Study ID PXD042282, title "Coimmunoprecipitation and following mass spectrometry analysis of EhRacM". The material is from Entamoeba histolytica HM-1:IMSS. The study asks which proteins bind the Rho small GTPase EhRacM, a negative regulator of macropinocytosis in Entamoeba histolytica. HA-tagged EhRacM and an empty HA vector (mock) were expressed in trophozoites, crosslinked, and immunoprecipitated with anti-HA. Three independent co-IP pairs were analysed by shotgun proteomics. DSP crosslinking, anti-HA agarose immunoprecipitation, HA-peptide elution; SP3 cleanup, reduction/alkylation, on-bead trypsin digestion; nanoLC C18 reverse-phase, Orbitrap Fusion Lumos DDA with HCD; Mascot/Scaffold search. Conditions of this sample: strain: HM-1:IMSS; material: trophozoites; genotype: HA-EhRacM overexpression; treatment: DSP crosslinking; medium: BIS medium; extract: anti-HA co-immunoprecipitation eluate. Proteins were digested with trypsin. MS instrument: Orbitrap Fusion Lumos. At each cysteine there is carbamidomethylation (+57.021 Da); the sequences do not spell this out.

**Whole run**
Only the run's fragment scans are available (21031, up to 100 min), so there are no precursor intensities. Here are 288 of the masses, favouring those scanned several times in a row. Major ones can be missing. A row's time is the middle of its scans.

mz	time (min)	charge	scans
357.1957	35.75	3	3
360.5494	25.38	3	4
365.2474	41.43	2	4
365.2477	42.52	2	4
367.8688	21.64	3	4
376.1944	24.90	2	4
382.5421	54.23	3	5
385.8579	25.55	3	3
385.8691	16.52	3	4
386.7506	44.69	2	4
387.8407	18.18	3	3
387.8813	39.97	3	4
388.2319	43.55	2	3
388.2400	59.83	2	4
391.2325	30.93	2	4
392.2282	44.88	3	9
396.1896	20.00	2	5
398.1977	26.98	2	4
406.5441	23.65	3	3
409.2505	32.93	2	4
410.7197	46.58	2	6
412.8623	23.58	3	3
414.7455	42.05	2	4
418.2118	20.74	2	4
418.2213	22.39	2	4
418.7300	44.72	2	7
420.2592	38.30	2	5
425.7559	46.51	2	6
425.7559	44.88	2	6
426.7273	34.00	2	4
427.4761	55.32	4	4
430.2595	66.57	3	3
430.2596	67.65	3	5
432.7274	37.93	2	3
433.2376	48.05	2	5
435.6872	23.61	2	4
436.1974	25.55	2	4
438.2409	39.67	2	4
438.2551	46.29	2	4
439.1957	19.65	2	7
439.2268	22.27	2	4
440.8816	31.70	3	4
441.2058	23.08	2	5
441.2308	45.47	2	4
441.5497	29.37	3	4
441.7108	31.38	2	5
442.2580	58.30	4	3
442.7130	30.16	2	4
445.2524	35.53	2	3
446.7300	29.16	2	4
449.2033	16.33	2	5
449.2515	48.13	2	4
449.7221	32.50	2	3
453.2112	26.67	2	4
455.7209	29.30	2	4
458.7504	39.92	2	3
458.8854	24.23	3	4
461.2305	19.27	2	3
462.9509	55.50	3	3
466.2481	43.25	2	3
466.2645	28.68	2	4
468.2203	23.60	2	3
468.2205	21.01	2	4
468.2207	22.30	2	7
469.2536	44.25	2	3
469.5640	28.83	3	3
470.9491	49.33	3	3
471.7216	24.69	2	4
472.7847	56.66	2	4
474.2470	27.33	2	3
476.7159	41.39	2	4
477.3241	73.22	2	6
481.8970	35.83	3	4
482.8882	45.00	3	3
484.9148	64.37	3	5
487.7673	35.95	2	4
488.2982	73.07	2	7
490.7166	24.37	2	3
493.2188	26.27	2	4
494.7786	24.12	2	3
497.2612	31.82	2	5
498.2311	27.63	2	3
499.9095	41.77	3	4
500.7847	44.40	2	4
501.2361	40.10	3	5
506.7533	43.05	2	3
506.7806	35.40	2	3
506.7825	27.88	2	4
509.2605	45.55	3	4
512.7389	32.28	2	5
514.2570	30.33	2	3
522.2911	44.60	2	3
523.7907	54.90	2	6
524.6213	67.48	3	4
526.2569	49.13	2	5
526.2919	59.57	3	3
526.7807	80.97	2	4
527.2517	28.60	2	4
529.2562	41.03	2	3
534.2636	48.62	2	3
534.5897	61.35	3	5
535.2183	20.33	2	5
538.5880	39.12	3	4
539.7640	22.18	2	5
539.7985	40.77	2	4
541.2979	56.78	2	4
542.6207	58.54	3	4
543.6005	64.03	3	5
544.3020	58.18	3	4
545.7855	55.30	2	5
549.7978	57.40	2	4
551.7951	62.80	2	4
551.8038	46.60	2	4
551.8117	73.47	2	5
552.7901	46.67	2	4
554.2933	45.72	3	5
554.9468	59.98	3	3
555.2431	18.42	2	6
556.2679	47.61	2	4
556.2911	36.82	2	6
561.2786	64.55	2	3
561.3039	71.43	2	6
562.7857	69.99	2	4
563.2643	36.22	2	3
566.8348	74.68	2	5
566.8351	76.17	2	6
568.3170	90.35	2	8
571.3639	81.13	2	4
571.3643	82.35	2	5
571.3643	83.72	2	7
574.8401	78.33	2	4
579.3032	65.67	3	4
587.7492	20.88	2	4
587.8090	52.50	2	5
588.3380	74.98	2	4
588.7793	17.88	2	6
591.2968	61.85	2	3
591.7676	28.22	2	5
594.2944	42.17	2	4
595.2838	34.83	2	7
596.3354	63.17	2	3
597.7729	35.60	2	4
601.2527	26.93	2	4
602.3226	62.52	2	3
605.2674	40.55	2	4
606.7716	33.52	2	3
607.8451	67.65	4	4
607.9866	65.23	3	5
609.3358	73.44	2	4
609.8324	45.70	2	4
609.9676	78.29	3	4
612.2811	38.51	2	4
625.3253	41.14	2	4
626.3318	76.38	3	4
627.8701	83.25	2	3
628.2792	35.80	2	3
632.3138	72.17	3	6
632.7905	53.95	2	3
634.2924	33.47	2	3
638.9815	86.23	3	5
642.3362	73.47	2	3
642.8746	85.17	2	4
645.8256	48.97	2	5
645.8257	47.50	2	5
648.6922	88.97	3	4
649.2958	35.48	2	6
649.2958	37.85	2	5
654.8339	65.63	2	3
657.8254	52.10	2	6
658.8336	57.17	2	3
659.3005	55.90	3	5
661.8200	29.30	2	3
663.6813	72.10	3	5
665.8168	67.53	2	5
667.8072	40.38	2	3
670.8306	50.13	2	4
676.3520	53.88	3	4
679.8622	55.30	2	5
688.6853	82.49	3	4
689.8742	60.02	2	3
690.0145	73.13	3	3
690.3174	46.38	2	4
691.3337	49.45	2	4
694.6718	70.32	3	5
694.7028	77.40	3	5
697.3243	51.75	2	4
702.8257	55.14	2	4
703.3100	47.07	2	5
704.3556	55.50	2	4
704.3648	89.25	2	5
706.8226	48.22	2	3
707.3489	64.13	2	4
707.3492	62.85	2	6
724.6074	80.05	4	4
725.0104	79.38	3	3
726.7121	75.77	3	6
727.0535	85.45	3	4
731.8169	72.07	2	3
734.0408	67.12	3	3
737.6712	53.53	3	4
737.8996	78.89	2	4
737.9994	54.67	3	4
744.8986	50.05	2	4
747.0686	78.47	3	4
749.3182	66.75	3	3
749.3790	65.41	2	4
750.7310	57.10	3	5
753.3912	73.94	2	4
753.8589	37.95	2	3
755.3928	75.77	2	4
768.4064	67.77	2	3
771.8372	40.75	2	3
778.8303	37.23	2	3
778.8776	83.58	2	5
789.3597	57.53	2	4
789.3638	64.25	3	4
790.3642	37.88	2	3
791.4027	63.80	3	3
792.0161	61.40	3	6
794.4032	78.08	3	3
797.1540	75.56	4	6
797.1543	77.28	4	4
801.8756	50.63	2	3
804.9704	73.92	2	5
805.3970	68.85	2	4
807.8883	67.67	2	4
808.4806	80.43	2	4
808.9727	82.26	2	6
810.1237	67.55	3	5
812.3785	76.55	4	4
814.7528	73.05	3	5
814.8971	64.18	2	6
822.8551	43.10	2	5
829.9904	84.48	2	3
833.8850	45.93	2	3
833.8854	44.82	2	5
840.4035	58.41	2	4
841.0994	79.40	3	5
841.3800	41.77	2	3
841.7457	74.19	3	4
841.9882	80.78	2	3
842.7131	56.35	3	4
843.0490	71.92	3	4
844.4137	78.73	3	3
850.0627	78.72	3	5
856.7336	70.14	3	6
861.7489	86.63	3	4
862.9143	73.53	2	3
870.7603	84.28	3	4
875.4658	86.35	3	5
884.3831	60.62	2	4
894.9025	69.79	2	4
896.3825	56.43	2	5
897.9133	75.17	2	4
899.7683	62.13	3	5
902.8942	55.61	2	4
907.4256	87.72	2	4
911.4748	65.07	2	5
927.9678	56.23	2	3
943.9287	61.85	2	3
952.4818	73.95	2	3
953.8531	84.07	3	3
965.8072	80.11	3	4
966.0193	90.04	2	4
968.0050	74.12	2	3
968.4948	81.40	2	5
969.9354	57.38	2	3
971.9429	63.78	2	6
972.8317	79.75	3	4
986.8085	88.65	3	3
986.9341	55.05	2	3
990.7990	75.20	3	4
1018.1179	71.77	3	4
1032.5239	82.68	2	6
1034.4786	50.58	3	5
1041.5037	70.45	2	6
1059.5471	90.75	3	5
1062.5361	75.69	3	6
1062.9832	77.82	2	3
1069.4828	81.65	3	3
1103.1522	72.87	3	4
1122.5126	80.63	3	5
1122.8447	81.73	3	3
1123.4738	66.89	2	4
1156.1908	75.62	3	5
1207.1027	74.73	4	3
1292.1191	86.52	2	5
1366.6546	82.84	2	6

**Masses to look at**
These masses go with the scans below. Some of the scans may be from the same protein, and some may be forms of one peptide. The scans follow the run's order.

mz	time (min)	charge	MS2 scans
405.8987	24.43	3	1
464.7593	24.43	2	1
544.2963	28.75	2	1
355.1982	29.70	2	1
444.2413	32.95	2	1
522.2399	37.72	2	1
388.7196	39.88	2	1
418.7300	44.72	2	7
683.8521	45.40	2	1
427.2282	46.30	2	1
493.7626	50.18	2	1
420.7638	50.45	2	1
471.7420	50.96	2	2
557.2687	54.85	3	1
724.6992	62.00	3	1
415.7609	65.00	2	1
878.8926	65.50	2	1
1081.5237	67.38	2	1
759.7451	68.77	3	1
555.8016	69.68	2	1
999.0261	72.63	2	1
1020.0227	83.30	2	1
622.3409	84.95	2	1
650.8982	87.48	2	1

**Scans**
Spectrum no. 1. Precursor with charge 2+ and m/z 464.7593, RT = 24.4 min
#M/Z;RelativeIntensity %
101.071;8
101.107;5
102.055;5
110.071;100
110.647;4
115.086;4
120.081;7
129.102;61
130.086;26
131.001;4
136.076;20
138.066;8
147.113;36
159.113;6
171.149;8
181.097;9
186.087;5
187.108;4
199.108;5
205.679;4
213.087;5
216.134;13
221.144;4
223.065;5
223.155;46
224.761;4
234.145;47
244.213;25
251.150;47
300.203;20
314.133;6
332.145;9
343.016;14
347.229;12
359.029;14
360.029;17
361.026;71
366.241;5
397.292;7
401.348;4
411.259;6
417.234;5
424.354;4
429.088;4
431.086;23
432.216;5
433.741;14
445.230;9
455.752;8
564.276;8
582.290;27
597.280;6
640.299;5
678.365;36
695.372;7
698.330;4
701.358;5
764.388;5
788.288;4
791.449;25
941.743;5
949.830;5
Fragment ions: 101.107 is imm. K, 102.055 is imm. E, 110.071 is imm. H, 129.102 is y1-H2O, 130.086 is y1-NH3, 147.113 is y1, 216.134 is y2-H2O, 223.155 is a2, 234.145 is y2, 251.150 is b2, 314.133 is int. TTE-H2O, 332.145 is int. TTE, 347.229 is y3, 445.230 is int. LTTE, 455.752 is parent-H2O(2+), 564.276 is b5-H2O, 582.290 is b5, 678.365 is y6, 695.372 is b6, 764.388 is b7-H2O, 791.449 is y7
Possible sequences:
* HLTTEISK (confidence 0.99)

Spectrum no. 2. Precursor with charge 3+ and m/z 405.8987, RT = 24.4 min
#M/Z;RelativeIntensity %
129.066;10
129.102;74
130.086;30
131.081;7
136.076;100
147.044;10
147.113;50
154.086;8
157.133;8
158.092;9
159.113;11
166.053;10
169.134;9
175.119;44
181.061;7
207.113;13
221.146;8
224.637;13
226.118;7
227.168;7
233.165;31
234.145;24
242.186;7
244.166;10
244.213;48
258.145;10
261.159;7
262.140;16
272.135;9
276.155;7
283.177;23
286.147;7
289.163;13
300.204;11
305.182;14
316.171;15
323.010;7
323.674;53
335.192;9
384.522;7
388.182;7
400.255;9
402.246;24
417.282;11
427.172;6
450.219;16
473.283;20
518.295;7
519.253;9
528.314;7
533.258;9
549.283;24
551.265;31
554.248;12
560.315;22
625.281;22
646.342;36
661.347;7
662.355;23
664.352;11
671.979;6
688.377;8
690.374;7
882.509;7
Fragment ions: 158.092 is y1-NH3, 175.119 is y1, 242.186 is b2, 272.135 is y2-NH3, 289.163 is y2, 400.255 is b4, 402.246 is y3, 473.283 is y4, 528.314 is b5, 560.315 is y5, 688.377 is y6
Possible sequences:
* KLSAQQSAINR (confidence 0.99)

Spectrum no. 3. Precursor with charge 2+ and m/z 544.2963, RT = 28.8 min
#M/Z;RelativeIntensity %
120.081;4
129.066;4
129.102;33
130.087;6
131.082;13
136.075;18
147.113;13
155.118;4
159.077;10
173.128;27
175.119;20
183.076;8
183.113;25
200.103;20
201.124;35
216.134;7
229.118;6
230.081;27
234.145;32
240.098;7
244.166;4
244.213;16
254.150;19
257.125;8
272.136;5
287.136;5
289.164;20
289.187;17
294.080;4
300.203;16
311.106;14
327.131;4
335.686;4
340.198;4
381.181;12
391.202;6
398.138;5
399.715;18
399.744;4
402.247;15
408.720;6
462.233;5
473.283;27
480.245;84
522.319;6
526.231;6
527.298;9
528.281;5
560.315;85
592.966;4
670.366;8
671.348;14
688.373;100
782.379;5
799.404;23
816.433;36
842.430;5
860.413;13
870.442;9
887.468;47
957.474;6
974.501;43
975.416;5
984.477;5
Against scan 2, this peptide measures about 128.10 Da lighter. Shared peaks include that scan's y1, y2, y3, y4, y5 and y6.
Fragment ions: 131.082 is int. SA-CO, 159.077 is int. SA, 173.128 is a2, 175.119 is y1, 183.113 is b2-H2O, 200.103 is int. AQ, 201.124 is b2, 244.166 is a3, 254.150 is b3-H2O, 257.125 is int. QQ, 272.136 is y2-NH3, 287.136 is int. SAQ, 289.164 is y2, 335.686 is y6-H2O(2+), 399.715 is y7-H2O(2+), 402.247 is y3, 408.720 is y7(2+), 473.283 is y4, 528.281 is b5, 560.315 is y5, 670.366 is y6-H2O, 671.348 is y6-NH3, 688.373 is y6, 799.404 is y7-NH3, 816.433 is y7, 870.442 is y8-NH3, 887.468 is y8, 957.474 is y9-NH3, 974.501 is y9
Possible sequences:
* LSAQQSAINR (confidence 0.99)

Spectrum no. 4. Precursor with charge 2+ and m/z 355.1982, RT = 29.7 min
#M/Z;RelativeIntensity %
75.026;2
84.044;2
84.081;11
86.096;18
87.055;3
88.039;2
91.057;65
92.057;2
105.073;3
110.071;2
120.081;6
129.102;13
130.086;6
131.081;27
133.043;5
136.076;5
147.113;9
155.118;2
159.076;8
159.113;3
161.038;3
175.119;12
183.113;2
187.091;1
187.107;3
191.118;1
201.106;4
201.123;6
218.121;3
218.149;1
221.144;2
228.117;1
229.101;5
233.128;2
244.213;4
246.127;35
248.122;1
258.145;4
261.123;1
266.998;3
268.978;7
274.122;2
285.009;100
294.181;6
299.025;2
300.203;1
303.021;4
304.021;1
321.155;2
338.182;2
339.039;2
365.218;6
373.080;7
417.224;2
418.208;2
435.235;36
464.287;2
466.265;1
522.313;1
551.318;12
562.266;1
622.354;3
Fragment ions: 84.081 is imm. K-NH3, 120.081 is imm. F, 129.102 is y1-H2O, 130.086 is y1-NH3, 131.081 is a2, 147.113 is y1, 159.076 is b2, 294.181 is y2, 365.218 is y3, 464.287 is y4, 551.318 is y5, 622.354 is y6
Possible sequences:
* SASVAFK (confidence 0.99)

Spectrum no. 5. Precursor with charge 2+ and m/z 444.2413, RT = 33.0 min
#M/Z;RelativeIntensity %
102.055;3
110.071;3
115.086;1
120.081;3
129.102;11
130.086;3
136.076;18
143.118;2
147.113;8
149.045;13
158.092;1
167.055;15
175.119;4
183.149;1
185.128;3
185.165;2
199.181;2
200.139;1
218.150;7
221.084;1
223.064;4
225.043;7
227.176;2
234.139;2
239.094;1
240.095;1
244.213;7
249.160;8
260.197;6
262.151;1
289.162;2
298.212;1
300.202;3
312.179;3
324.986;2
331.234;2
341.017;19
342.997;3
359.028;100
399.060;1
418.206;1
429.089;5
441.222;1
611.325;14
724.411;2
Fragment ions: 102.055 is imm. E, 110.071 is imm. H, 136.076 is imm. Y, 158.092 is y1-NH3, 175.119 is y1, 249.160 is a2, 312.179 is y2, 441.222 is y3, 611.325 is y5, 724.411 is y6
Possible sequences:
* YIGLEHR (confidence 0.99)

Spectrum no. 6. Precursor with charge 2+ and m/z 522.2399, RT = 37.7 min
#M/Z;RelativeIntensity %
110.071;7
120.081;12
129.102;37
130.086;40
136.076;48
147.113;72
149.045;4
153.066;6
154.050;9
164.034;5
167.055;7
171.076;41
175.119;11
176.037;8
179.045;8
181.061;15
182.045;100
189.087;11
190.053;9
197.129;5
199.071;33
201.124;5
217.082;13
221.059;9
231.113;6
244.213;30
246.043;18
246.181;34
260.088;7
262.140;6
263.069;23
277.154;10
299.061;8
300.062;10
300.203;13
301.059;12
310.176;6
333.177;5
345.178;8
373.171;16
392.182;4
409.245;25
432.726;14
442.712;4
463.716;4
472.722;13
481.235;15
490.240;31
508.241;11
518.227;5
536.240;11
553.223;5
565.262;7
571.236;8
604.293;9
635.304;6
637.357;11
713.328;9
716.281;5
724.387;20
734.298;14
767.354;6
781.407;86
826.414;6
Fragment ions: 129.102 is y1-H2O, 130.086 is y1-NH3, 136.076 is imm. Y, 147.113 is y1, 199.071 is b2-CH4SO, 246.181 is y2, 260.088 is int. GSD, 263.069 is b2, 310.176 is y5-H2O(2+), 373.171 is int. GSDL, 392.182 is int. DLY, 409.245 is y3, 490.240 is parent-CH4SO(2+), 571.236 is b6-CH4SO, 637.357 is y5, 724.387 is y6, 734.298 is b7-CH4SO, 781.407 is y7
Possible sequences:
* DM[+15.9949]GSDLYVK (confidence 0.99)

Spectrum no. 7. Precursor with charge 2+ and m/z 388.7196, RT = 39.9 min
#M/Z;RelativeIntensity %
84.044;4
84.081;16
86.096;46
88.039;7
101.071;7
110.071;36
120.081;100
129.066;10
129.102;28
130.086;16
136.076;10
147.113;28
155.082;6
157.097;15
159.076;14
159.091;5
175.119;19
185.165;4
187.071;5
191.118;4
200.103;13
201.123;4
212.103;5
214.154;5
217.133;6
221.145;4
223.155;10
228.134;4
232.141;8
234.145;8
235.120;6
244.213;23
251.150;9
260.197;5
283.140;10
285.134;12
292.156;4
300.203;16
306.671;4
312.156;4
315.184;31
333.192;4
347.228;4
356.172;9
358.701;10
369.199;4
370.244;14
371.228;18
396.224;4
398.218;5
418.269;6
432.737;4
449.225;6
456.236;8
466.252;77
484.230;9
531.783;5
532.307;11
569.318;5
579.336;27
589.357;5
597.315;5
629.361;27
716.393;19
Fragment ions: 84.081 is imm. K-NH3, 86.096 is imm. L/I, 120.081 is imm. F, 129.102 is y1-H2O, 130.086 is y1-NH3, 147.113 is y1, 201.123 is y4-NH3(2+), 217.133 is a2, 234.145 is y2, 283.140 is int. PNA, 306.671 is y6-NH3(2+), 315.184 is y6(2+), 347.228 is y3, 396.224 is int. PNAL, 418.269 is y4, 532.307 is y5, 629.361 is y6
Possible sequences:
* FPNALSK (confidence 0.99)
Likely interfering peptide: VGAAFHLPHGR [z=3] - 157.097 is b2, 175.119 is y1, 228.134 is b3, 232.141 is y2, 369.199 is y3, 466.252 is y4, 579.336 is y5, 716.393 is y6

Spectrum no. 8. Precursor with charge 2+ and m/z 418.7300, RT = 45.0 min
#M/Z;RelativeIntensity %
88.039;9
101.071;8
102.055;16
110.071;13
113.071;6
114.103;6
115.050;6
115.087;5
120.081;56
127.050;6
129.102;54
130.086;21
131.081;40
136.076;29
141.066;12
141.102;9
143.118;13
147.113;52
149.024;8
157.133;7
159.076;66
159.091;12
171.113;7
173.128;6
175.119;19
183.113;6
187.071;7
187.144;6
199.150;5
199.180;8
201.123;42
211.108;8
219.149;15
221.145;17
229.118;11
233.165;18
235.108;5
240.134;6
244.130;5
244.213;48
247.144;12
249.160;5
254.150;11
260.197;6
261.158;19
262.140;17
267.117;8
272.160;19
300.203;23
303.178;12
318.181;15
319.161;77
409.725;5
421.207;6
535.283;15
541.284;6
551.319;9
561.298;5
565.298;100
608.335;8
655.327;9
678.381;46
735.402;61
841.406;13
Fragment ions: 88.039 is imm. D, 120.081 is imm. F, 129.102 is y1-H2O, 130.086 is y1-NH3, 131.081 is a2, 141.066 is b2-H2O, 143.118 is int. GL-CO, 147.113 is y1, 159.076 is b2, 171.113 is int. GL, 219.149 is int. FV-CO, 233.165 is int. LF-CO, 244.130 is y2-H2O, 247.144 is int. FV, 254.150 is b3-H2O, 261.158 is int. LF, 262.140 is y2, 272.160 is b3, 318.181 is int. GLF, 319.161 is y3, 409.725 is parent-H2O(2+), 565.298 is y5, 678.381 is y6, 735.402 is y7
Possible sequences:
* TGLFVGDK (confidence 0.99)

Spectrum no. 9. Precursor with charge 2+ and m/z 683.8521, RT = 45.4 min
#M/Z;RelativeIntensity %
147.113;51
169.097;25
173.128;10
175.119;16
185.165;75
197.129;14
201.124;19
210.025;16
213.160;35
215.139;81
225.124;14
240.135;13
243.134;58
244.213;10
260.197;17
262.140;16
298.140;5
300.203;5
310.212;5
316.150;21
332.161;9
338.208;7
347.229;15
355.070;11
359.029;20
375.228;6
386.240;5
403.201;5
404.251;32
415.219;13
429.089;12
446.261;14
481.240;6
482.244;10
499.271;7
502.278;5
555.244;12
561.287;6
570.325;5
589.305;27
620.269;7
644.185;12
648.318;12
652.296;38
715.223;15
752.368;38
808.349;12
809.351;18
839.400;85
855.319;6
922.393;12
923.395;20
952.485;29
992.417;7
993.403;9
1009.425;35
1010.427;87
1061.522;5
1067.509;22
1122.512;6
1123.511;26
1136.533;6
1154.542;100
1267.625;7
Fragment ions: 175.119 is y1, 185.165 is a2, 213.160 is b2, 298.140 is int. LSD-H2O, 316.150 is int. LSD, 415.219 is b4, 502.278 is y4, 589.305 is y5, 752.368 is y6, 839.400 is y7, 952.485 is y8, 1067.509 is y9, 1136.533 is y10-H2O, 1154.542 is y10, 1267.625 is y11
Possible sequences:
* VLSDLSYSQQAR (confidence 0.99)
Likely interfering peptide: ELISNCSDALDK [z=2] - 147.113 is y1, 243.134 is b2, 262.140 is y2, 446.261 is y4, 561.287 is y5, 648.318 is y6, 808.349 is y7, 922.393 is y8, 1009.425 is y9, 1122.512 is y10

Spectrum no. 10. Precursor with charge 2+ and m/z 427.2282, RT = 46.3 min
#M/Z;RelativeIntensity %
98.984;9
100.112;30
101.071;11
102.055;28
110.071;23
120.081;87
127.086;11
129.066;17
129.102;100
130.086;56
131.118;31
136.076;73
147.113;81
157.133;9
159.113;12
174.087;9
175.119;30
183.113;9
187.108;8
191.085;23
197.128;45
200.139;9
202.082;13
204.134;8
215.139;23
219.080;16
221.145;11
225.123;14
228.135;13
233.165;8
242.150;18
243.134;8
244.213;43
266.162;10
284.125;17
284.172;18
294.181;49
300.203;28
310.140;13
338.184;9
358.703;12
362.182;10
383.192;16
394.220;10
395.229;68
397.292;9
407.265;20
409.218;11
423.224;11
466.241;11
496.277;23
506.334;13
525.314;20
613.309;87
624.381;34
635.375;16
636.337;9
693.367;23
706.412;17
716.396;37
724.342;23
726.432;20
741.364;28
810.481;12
Fragment ions: 102.055 is imm. E, 120.081 is imm. F, 129.102 is y1-H2O, 130.086 is y1-NH3, 147.113 is y1, 191.085 is a2, 219.080 is b2, 284.125 is b3-CH4SO, 294.181 is y2, 383.192 is b4-CH4SO, 395.229 is parent-CH4SO(2+), 407.265 is y3, 496.277 is b5-CH4SO, 506.334 is y4, 635.375 is y5, 706.412 is y6
Possible sequences:
* M[+15.9949]AEVLFK (confidence 0.99)

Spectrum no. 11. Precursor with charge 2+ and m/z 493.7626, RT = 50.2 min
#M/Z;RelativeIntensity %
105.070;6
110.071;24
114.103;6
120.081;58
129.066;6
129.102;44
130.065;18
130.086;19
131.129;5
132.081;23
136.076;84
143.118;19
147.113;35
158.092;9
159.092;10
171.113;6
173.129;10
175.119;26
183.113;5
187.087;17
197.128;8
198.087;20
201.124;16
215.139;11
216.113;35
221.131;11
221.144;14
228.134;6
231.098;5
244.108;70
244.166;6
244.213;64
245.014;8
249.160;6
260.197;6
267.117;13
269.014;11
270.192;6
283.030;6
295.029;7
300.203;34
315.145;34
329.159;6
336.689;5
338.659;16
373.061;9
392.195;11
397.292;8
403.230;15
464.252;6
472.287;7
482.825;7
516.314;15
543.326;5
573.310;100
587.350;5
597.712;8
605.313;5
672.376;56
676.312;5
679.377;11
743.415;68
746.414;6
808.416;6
Fragment ions: 158.092 is y1-NH3, 159.092 is imm. W, 175.119 is y1, 216.113 is a2, 228.134 is int. AVG, 244.108 is b2, 315.145 is b3, 329.159 is y3-NH3, 336.689 is y7(2+), 573.310 is y6, 672.376 is y7, 743.415 is y8
Possible sequences:
* GWAVGGINGR (confidence 0.90)

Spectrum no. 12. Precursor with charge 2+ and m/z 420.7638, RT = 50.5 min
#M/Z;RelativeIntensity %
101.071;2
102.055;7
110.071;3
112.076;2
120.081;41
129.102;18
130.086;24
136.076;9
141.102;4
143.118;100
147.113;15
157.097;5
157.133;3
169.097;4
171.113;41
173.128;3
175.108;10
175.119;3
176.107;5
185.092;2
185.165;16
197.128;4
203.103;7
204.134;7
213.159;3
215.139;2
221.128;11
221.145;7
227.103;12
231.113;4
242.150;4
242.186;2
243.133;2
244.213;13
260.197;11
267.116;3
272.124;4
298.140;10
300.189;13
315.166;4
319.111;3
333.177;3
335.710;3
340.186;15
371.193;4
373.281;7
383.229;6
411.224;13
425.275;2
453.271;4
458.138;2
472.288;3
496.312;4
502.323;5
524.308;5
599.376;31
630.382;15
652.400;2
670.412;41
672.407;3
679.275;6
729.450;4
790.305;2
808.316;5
Fragment ions: 102.055 is imm. E, 129.102 is y1-H2O, 130.086 is y1-NH3, 141.102 is int. AP-CO, 143.118 is a2, 147.113 is y1, 169.097 is int. AP, 171.113 is b2, 215.139 is int. EI-CO, 227.103 is int. PE, 242.150 is b3, 242.186 is y2-H2O, 243.133 is int. EI, 260.197 is y2, 298.140 is int. APE, 300.189 is y5(2+), 335.710 is y6(2+), 340.186 is int. PEI, 373.281 is y3, 411.224 is int. IAPE, 453.271 is int. PEII, 502.323 is y4, 599.376 is y5, 652.400 is y6-H2O, 670.412 is y6
Possible sequences:
* GIAPEIIK (confidence 0.99)

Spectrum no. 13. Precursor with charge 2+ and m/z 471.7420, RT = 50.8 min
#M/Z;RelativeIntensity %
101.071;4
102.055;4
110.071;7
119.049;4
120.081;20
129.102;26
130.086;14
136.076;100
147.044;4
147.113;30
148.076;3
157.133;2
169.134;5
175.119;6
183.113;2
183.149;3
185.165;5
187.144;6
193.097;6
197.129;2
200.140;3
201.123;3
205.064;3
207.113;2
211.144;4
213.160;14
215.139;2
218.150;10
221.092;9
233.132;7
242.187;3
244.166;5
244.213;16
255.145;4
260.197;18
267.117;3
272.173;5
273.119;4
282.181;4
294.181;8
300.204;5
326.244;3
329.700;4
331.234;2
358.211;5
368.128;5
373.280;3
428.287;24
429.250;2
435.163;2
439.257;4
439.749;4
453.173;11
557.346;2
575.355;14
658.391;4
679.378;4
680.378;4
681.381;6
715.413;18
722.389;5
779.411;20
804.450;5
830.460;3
Fragment ions: 120.081 is imm. F, 129.102 is y1-H2O, 130.086 is y1-NH3, 136.076 is imm. Y, 147.113 is y1, 183.149 is int. PL-CO, 193.097 is a2, 200.140 is y2-H2O, 201.123 is y2-NH3, 205.064 is int. GM[+15.9949], 211.144 is int. PL, 218.150 is y2, 221.092 is b2, 282.181 is int. PLA, 331.234 is y3, 358.211 is int. FPL, 368.128 is b3, 428.287 is y4, 429.250 is int. FPLA, 575.355 is y5, 658.391 is y6-CH4SO, 715.413 is y7-CH4SO, 722.389 is y6, 779.411 is y7
Possible sequences:
* YGM[+15.9949]FPLAK (confidence 0.99)

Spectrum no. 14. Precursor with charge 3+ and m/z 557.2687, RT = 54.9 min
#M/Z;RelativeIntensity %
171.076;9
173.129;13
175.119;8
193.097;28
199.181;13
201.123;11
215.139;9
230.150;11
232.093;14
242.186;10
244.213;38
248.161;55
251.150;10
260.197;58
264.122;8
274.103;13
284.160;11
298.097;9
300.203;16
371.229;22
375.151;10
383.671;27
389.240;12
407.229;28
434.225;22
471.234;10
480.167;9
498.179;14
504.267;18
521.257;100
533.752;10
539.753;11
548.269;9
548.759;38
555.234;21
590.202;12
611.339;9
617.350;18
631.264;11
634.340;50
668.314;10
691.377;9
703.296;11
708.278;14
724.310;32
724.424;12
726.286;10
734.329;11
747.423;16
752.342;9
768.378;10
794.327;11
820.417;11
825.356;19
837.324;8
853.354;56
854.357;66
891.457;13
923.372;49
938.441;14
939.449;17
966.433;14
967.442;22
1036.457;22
Fragment ions: 193.097 is a2, 230.150 is y2-H2O, 248.161 is y2, 274.103 is int. SGE, 371.229 is int. LISG, 375.151 is int. SGET, 434.225 is y4, 471.234 is b4, 521.257 is y5, 590.202 is int. HCYE, 631.264 is b5, 634.340 is y6, 747.423 is y7, 794.327 is b6, 923.372 is b7, 1036.457 is b8
Possible sequences:
* GYIHCYELISGETK (confidence 0.99)

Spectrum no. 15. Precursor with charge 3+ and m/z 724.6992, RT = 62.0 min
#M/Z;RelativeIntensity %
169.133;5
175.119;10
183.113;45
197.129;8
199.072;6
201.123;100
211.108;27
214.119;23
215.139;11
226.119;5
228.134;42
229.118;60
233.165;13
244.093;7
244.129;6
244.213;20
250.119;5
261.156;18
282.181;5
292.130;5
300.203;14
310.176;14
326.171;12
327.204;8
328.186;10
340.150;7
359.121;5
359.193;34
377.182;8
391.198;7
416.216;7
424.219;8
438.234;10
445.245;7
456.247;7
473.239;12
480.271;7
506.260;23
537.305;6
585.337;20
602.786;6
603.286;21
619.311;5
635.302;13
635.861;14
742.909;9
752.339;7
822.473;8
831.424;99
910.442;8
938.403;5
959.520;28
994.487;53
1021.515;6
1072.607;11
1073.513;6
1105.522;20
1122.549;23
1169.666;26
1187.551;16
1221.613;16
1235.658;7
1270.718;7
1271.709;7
Fragment ions: 201.123 is a2, 211.108 is b2-H2O, 229.118 is b2, 244.129 is y2-NH3, 261.156 is y2, 310.176 is y5-NH3(2+), 340.150 is b3-H2O, 359.121 is int. NED, 391.198 is int. LYN, 424.219 is y3, 480.271 is y8(2+), 537.305 is y4, 585.337 is y10(2+), 635.861 is y11(2+), 742.909 is y13(2+), 822.473 is y7, 1072.607 is y9, 1169.666 is y10, 1270.718 is y11
Possible sequences:
* EVESNEDVTPLHVSVLYNK (confidence 0.99)
Likely interfering peptide: EVVQYPVEFPDK [z=2] - 328.186 is b3, 359.193 is y3, 456.247 is b4, 506.260 is y4, 619.311 is b5, 635.302 is y5, 831.424 is y7, 994.487 is y8, 1122.549 is y9, 1221.613 is y10

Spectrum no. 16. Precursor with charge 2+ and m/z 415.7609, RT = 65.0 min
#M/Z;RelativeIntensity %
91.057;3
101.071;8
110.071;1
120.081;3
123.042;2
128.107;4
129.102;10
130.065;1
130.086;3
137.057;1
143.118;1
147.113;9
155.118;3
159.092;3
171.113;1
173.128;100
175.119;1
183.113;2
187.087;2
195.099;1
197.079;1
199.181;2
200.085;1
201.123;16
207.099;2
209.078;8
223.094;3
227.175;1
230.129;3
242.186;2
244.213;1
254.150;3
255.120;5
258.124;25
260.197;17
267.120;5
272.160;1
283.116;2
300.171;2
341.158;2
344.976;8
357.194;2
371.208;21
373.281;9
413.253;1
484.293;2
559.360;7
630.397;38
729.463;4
Fragment ions: 129.102 is y1-H2O, 130.086 is y1-NH3, 143.118 is int. VA-CO, 147.113 is y1, 159.092 is imm. W, 171.113 is int. VA, 173.128 is a2, 183.113 is b2-H2O, 199.181 is int. LL-CO, 201.123 is b2, 227.175 is int. LL, 230.129 is int. AW-CO, 242.186 is y2-H2O, 254.150 is b3-H2O, 258.124 is int. AW, 260.197 is y2, 272.160 is b3, 300.171 is int. WL, 357.194 is int. VAW, 371.208 is int. AWL, 373.281 is y3, 413.253 is int. WLL, 484.293 is int. AWLL, 559.360 is y4, 630.397 is y5, 729.463 is y6
Possible sequences:
* TVAWLLK (confidence 0.99)

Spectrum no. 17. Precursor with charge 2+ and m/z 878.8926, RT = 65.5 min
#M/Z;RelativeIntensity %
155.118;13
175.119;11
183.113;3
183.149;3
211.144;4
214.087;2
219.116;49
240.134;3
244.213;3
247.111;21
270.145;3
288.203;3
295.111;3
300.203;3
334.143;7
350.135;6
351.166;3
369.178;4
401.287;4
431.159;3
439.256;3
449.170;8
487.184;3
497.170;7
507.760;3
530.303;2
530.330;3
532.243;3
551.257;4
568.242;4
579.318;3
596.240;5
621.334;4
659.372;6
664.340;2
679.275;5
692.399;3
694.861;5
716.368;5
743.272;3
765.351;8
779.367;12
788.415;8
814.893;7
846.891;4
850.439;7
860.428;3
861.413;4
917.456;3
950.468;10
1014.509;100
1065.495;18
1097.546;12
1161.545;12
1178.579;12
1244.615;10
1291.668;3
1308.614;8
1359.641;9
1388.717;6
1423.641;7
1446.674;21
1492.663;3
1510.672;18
Fragment ions: 175.119 is y1, 183.113 is b2-CH4SO, 219.116 is a2, 247.111 is b2, 270.145 is b3-CH4SO, 288.203 is y2, 295.111 is int. FM[+15.9949], 334.143 is b3, 350.135 is int. SDF, 401.287 is y3, 431.159 is b4-H2O, 449.170 is b4, 497.170 is int. SDFM[+15.9949], 507.760 is y8(2+), 530.330 is y4, 532.243 is b5-CH4SO, 568.242 is a5, 596.240 is b5, 659.372 is y5, 679.275 is b6-CH4SO, 743.272 is b6, 788.415 is y6, 846.891 is parent-CH4SO(2+), 917.456 is y7, 1014.509 is y8, 1097.546 is y9-CH4SO, 1161.545 is y9, 1244.615 is y10-CH4SO, 1308.614 is y10, 1359.641 is y11-CH4SO, 1423.641 is y11, 1446.674 is y12-CH4SO, 1492.663 is y12-H2O, 1510.672 is y12
Possible sequences:
* M[+15.9949]VSDFM[+15.9949]PEEEELLR (confidence 0.99)

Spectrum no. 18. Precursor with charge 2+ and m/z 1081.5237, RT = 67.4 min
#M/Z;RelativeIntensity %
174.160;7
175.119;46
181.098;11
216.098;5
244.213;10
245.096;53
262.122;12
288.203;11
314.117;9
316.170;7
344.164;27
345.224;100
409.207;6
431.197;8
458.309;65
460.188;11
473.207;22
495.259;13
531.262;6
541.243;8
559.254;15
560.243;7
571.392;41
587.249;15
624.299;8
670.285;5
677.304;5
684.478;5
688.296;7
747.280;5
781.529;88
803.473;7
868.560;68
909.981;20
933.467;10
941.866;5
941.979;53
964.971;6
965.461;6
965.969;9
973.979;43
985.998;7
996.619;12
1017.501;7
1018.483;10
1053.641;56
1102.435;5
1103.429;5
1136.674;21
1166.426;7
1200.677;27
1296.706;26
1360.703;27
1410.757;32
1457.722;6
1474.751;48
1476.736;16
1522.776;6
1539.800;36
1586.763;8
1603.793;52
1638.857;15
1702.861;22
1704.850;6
Fragment ions: 175.119 is y1, 216.098 is b3, 245.096 is int. PM[+15.9949], 288.203 is y2, 344.164 is int. PM[+15.9949]V, 345.224 is y3, 431.197 is int. SPM[+15.9949]V, 458.309 is y4, 460.188 is b5, 473.207 is int. PM[+15.9949]VE, 495.259 is b6-CH4SO, 531.262 is a6, 541.243 is b6-H2O, 559.254 is b6, 571.392 is y5, 587.249 is int. PM[+15.9949]VEN, 624.299 is b7-CH4SO, 670.285 is b7-H2O, 684.478 is y6, 688.296 is b7, 747.280 is int. PM[+15.9949]VENC, 781.529 is y7, 868.560 is y8, 941.979 is y17-CH4SO(2+), 964.971 is y17-H2O(2+), 965.461 is y17-NH3(2+), 965.969 is y17-NH3(2+) iso1, 973.979 is y17(2+), 996.619 is y9, 1017.501 is y18(2+), 1053.641 is y10, 1102.435 is b11-CH4SO, 1103.429 is b11-CH4SO iso1, 1136.674 is y11-CH4SO, 1166.426 is b11, 1200.677 is y11, 1296.706 is y12-CH4SO, 1360.703 is y12, 1410.757 is y13-CH4SO, 1457.722 is y13-NH3, 1474.751 is y13, 1539.800 is y14-CH4SO, 1586.763 is y14-NH3, 1603.793 is y14, 1638.857 is y15-CH4SO, 1702.861 is y15
Possible sequences:
* GASPM[+15.9949]VENCM[+15.9949]GQSPLLLGIR (confidence 0.99)

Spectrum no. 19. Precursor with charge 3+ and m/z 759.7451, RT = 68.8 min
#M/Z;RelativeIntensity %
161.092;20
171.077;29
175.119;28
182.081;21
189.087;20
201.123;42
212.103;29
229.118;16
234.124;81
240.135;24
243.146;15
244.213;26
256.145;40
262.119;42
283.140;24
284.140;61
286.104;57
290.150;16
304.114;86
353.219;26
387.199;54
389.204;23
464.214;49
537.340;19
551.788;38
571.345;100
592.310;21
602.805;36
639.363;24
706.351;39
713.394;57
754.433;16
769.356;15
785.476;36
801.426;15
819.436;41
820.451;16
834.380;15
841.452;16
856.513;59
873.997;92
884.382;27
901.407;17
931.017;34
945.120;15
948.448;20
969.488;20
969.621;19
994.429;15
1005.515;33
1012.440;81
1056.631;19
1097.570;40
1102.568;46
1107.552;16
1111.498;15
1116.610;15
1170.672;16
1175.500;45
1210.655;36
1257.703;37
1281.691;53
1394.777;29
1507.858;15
Fragment ions: 161.092 is a2, 171.077 is b2-H2O, 175.119 is y1, 189.087 is b2, 240.135 is int. PAA, 283.140 is int. NPA, 286.104 is b3-H2O, 304.114 is b3, 353.219 is int. PAAL, 387.199 is y3, 537.340 is int. PAALLA, 713.394 is y6, 754.433 is y13(2+), 841.452 is y7, 873.997 is y16(2+), 931.017 is y17(2+), 1097.570 is y9, 1210.655 is y10, 1281.691 is y11, 1394.777 is y12, 1507.858 is y13
Possible sequences:
* STDINPAALLALQQQPTKPDR (confidence 0.99)
Likely interfering peptide: NFSNSLATIPEVVK [z=2] - 262.119 is b2, 571.345 is y5, 785.476 is y7, 856.513 is y8, 1056.631 is y10, 1170.672 is y11, 1257.703 is y12

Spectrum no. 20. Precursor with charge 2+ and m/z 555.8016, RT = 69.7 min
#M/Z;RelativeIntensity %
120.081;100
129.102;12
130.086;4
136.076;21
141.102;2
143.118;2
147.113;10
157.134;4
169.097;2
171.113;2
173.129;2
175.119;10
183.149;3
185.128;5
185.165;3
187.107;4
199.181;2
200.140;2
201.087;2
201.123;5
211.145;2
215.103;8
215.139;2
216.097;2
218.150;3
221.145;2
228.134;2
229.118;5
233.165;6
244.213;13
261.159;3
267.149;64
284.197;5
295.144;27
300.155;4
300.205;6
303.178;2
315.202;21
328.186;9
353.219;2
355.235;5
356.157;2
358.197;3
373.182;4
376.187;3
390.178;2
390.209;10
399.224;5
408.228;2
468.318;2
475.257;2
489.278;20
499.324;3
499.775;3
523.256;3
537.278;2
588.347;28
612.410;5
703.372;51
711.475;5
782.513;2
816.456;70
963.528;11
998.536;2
Fragment ions: 120.081 is imm. F, 169.097 is int. VS-H2O, 175.119 is y1, 187.107 is int. VS, 201.123 is int. LD-CO, 216.097 is int. SQ, 229.118 is int. LD, 233.165 is int. FL-CO, 261.159 is int. FL, 267.149 is a2, 295.144 is b2, 303.178 is y2, 373.182 is y3-NH3, 376.187 is int. FLD, 390.209 is y3, 408.228 is b3, 475.257 is int. FLDV, 489.278 is y4, 523.256 is b4, 588.347 is y5, 703.372 is y6, 816.456 is y7, 963.528 is y8
Possible sequences:
* FFLDVVSQR (confidence 0.99)
Likely interfering peptide: VDLAVIAIPAK [z=2] - 147.113 is y1, 215.103 is b2, 218.150 is y2, 315.202 is y3, 328.186 is b3, 399.224 is b4, 499.324 is y5, 612.410 is y6, 711.475 is y7, 782.513 is y8

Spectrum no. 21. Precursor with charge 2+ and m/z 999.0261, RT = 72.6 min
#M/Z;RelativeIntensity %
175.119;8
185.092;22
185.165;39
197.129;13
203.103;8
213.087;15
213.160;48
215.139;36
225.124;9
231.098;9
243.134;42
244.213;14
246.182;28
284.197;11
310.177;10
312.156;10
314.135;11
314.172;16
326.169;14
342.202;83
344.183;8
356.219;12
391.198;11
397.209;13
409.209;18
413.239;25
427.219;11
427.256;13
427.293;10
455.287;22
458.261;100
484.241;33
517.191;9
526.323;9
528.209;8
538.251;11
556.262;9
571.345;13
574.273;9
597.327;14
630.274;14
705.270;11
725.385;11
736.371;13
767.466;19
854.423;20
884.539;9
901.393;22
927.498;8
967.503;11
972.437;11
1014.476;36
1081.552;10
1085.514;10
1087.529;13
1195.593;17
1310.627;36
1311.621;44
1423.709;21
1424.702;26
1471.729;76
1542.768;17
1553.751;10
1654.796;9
Fragment ions: 185.165 is a2, 213.160 is b2, 246.182 is y2, 312.156 is int. PDV, 314.172 is int. EIA, 326.169 is int. IPD, 342.202 is b3, 344.183 is y3-NH3, 356.219 is int. IEI, 427.256 is int. IEIA, 427.293 is a4, 455.287 is b4, 458.261 is y4, 517.191 is int. CCPV, 526.323 is b5, 571.345 is y5, 705.270 is int. PSSICC, 736.371 is y13(2+), 767.466 is y7, 927.498 is y8, 1087.529 is y9, 1471.729 is y13, 1542.768 is y14
Possible sequences:
* VIEIAPSSICCPVIPDVK (confidence 0.99)

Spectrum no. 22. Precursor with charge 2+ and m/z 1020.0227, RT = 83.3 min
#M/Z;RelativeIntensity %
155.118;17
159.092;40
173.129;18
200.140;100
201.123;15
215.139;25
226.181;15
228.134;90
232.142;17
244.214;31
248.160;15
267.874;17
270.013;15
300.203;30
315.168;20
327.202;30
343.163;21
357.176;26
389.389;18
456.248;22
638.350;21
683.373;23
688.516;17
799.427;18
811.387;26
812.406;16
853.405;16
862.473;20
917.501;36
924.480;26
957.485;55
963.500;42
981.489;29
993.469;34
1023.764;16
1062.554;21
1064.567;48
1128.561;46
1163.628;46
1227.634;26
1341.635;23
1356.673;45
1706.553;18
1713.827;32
Fragment ions: 173.129 is int. LS-CO, 200.140 is a2, 201.123 is int. LS, 228.134 is b2, 248.160 is y2, 327.202 is b3, 343.163 is int. VEN, 357.176 is int. ENL, 456.248 is b4, 683.373 is b6, 811.387 is y7, 812.406 is b7, 917.501 is y9-CH4SO, 924.480 is y8, 981.489 is y9, 1064.567 is y10-CH4SO, 1128.561 is y10, 1163.628 is y11-CH4SO, 1227.634 is y11, 1356.673 is y12
Possible sequences:
* NIVENLEVFGLSM[+15.9949]TEVTK (confidence 0.99)

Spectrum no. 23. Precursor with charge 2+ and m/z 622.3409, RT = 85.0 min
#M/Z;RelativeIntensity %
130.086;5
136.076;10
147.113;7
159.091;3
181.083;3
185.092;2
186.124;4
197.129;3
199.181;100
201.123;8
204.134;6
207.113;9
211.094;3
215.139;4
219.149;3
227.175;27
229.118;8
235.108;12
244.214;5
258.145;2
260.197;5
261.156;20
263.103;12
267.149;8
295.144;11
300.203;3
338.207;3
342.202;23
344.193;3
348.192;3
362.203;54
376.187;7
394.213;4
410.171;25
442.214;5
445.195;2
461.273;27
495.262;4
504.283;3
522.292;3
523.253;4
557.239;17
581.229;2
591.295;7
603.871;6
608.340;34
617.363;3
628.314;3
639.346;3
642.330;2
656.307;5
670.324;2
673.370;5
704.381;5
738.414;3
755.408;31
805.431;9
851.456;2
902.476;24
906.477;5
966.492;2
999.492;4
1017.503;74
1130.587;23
Fragment ions: 130.086 is y1-NH3, 147.113 is y1, 186.124 is y2-H2O, 199.181 is a2, 201.123 is int. VT, 204.134 is y2, 227.175 is b2, 229.118 is int. LD, 235.108 is int. DF-CO, 258.145 is int. VTG, 261.156 is y3, 263.103 is int. DF, 267.149 is int. FF-CO, 295.144 is int. FF, 342.202 is b3, 344.193 is y4-H2O, 348.192 is int. FVT, 362.203 is y4, 376.187 is int. LDF, 394.213 is int. FFV, 410.171 is int. DFF, 442.214 is int. FFF, 461.273 is y5, 495.262 is int. FFVT, 523.253 is int. LDFF, 557.239 is int. DFFF, 608.340 is y6, 755.408 is y7, 902.476 is y8, 999.492 is y9-H2O, 1017.503 is y9, 1130.587 is y10
Possible sequences:
* ILDFFFVTGGK (confidence 0.99)

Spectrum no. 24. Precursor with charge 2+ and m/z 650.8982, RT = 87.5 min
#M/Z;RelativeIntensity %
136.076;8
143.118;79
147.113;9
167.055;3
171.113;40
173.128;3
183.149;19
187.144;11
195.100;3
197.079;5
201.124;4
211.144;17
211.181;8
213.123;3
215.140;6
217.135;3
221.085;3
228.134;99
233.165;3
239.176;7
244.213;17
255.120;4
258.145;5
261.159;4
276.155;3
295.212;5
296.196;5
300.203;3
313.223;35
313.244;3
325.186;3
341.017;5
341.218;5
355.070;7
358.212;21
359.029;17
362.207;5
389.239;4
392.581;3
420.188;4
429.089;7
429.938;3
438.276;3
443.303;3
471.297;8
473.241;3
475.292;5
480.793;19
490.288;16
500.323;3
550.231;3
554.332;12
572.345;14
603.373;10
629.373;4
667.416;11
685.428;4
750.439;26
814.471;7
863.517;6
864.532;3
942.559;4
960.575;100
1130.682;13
Fragment ions: 143.118 is a2, 147.113 is y1, 171.113 is b2, 183.149 is int. LP-CO, 187.144 is int. LT-CO, 211.144 is int. LP, 215.140 is int. LT, 228.134 is b3, 233.165 is int. IF-CO, 258.145 is y2-H2O, 261.159 is int. IF, 276.155 is y2, 313.223 is a4, 341.218 is b4, 358.212 is int. PIF, 362.207 is int. FLT, 389.239 is y3, 438.276 is b5, 471.297 is int. LPIF, 475.292 is int. IFLT, 480.793 is y8(2+), 490.288 is y4, 572.345 is int. PIFLT, 603.373 is y5, 685.428 is int. PIFLTL, 750.439 is y6, 863.517 is y7, 942.559 is y8-H2O, 960.575 is y8, 1130.682 is y10
Possible sequences:
* GIGLPIFLTLEK (confidence 0.99)

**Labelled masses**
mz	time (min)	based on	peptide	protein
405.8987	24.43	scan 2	KLSAQQSAINR	Ankyrin repeat protein, putative (C4LW73)
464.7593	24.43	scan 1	HLTTEISK	Prefoldin subunit 3 (C4M5B2)
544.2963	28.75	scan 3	LSAQQSAINR	Ankyrin repeat protein, putative (C4LW73)
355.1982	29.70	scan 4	SASVAFK	Ankyrin repeat protein, putative (C4LW73)
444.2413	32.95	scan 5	YIGLEHR	Uncharacterized protein (C4LUL0)
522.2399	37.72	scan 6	DM[+15.9949]GSDLYVK	Ankyrin repeat protein, putative (C4LW73)
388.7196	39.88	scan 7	FPNALSK	Ankyrin repeat protein, putative (C4LW73)
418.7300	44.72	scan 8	TGLFVGDK	Ankyrin repeat protein, putative (C4LW73)
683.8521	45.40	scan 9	VLSDLSYSQQAR	Uncharacterized protein (C4LUL0)
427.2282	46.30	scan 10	M[+15.9949]AEVLFK	Ankyrin repeat protein, putative (C4LW73)
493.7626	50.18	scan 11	GWAVGGINGR	Ankyrin repeat protein, putative (C4LW73)
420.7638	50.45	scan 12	GIAPEIIK	Ankyrin repeat protein, putative (C4LW73)
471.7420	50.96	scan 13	YGM[+15.9949]FPLAK	Ankyrin repeat protein, putative (C4LW73)
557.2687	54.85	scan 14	GYIHCYELISGETK	Ankyrin repeat protein, putative (C4LW73)
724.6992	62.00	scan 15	EVESNEDVTPLHVSVLYNK	Ankyrin repeat protein, putative (C4LW73)
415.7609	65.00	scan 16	TVAWLLK	Ankyrin repeat protein, putative (C4LW73)
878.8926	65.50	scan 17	M[+15.9949]VSDFM[+15.9949]PEEEELLR	Ankyrin repeat protein, putative (C4LW73)
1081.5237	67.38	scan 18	GASPM[+15.9949]VENCM[+15.9949]GQSPLLLGIR	Ankyrin repeat protein, putative (C4LW73)
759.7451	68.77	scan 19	STDINPAALLALQQQPTKPDR	Ankyrin repeat protein, putative (C4LW73)
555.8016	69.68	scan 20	FFLDVVSQR	Prefoldin subunit 3 (C4M5B2)
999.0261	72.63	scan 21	VIEIAPSSICCPVIPDVK	Prefoldin subunit 3 (C4M5B2)
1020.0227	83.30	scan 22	NIVENLEVFGLSM[+15.9949]TEVTK	Ankyrin repeat protein, putative (C4LW73)
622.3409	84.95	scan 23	ILDFFFVTGGK	Ankyrin repeat protein, putative (C4LW73)
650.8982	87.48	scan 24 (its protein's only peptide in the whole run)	GIGLPIFLTLEK	DnaJ domain containing protein (C4M012) (rests on one peptide)

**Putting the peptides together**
- Scans 1, 20 and 21: 3 peptides of Prefoldin subunit 3 (EHI_081270, C4M5B2). These scans cover residues 4-21, 46-54 and 146-153 of its 171 residues.
- Scans 2, 3, 4, 6, 7, 8, 10, 11, 12, 13, 14, 15, 16, 17, 18, 19, 22 and 23: 18 peptides of Ankyrin repeat protein, putative (EHI_155190, C4LW73). These scans cover residues 26-44, 188-194, 196-215, 262-268, 288-298, 329-337, 356-362, 396-403, 423-440, 467-474, 543-567, 576-589, 605-622, 656-662 and 674-694 of its 708 residues.
- Scans 5 and 9: 2 peptides of Uncharacterized protein (EHI_022970, C4LUL0). These scans cover residues 122-133 and 137-143 of its 165 residues.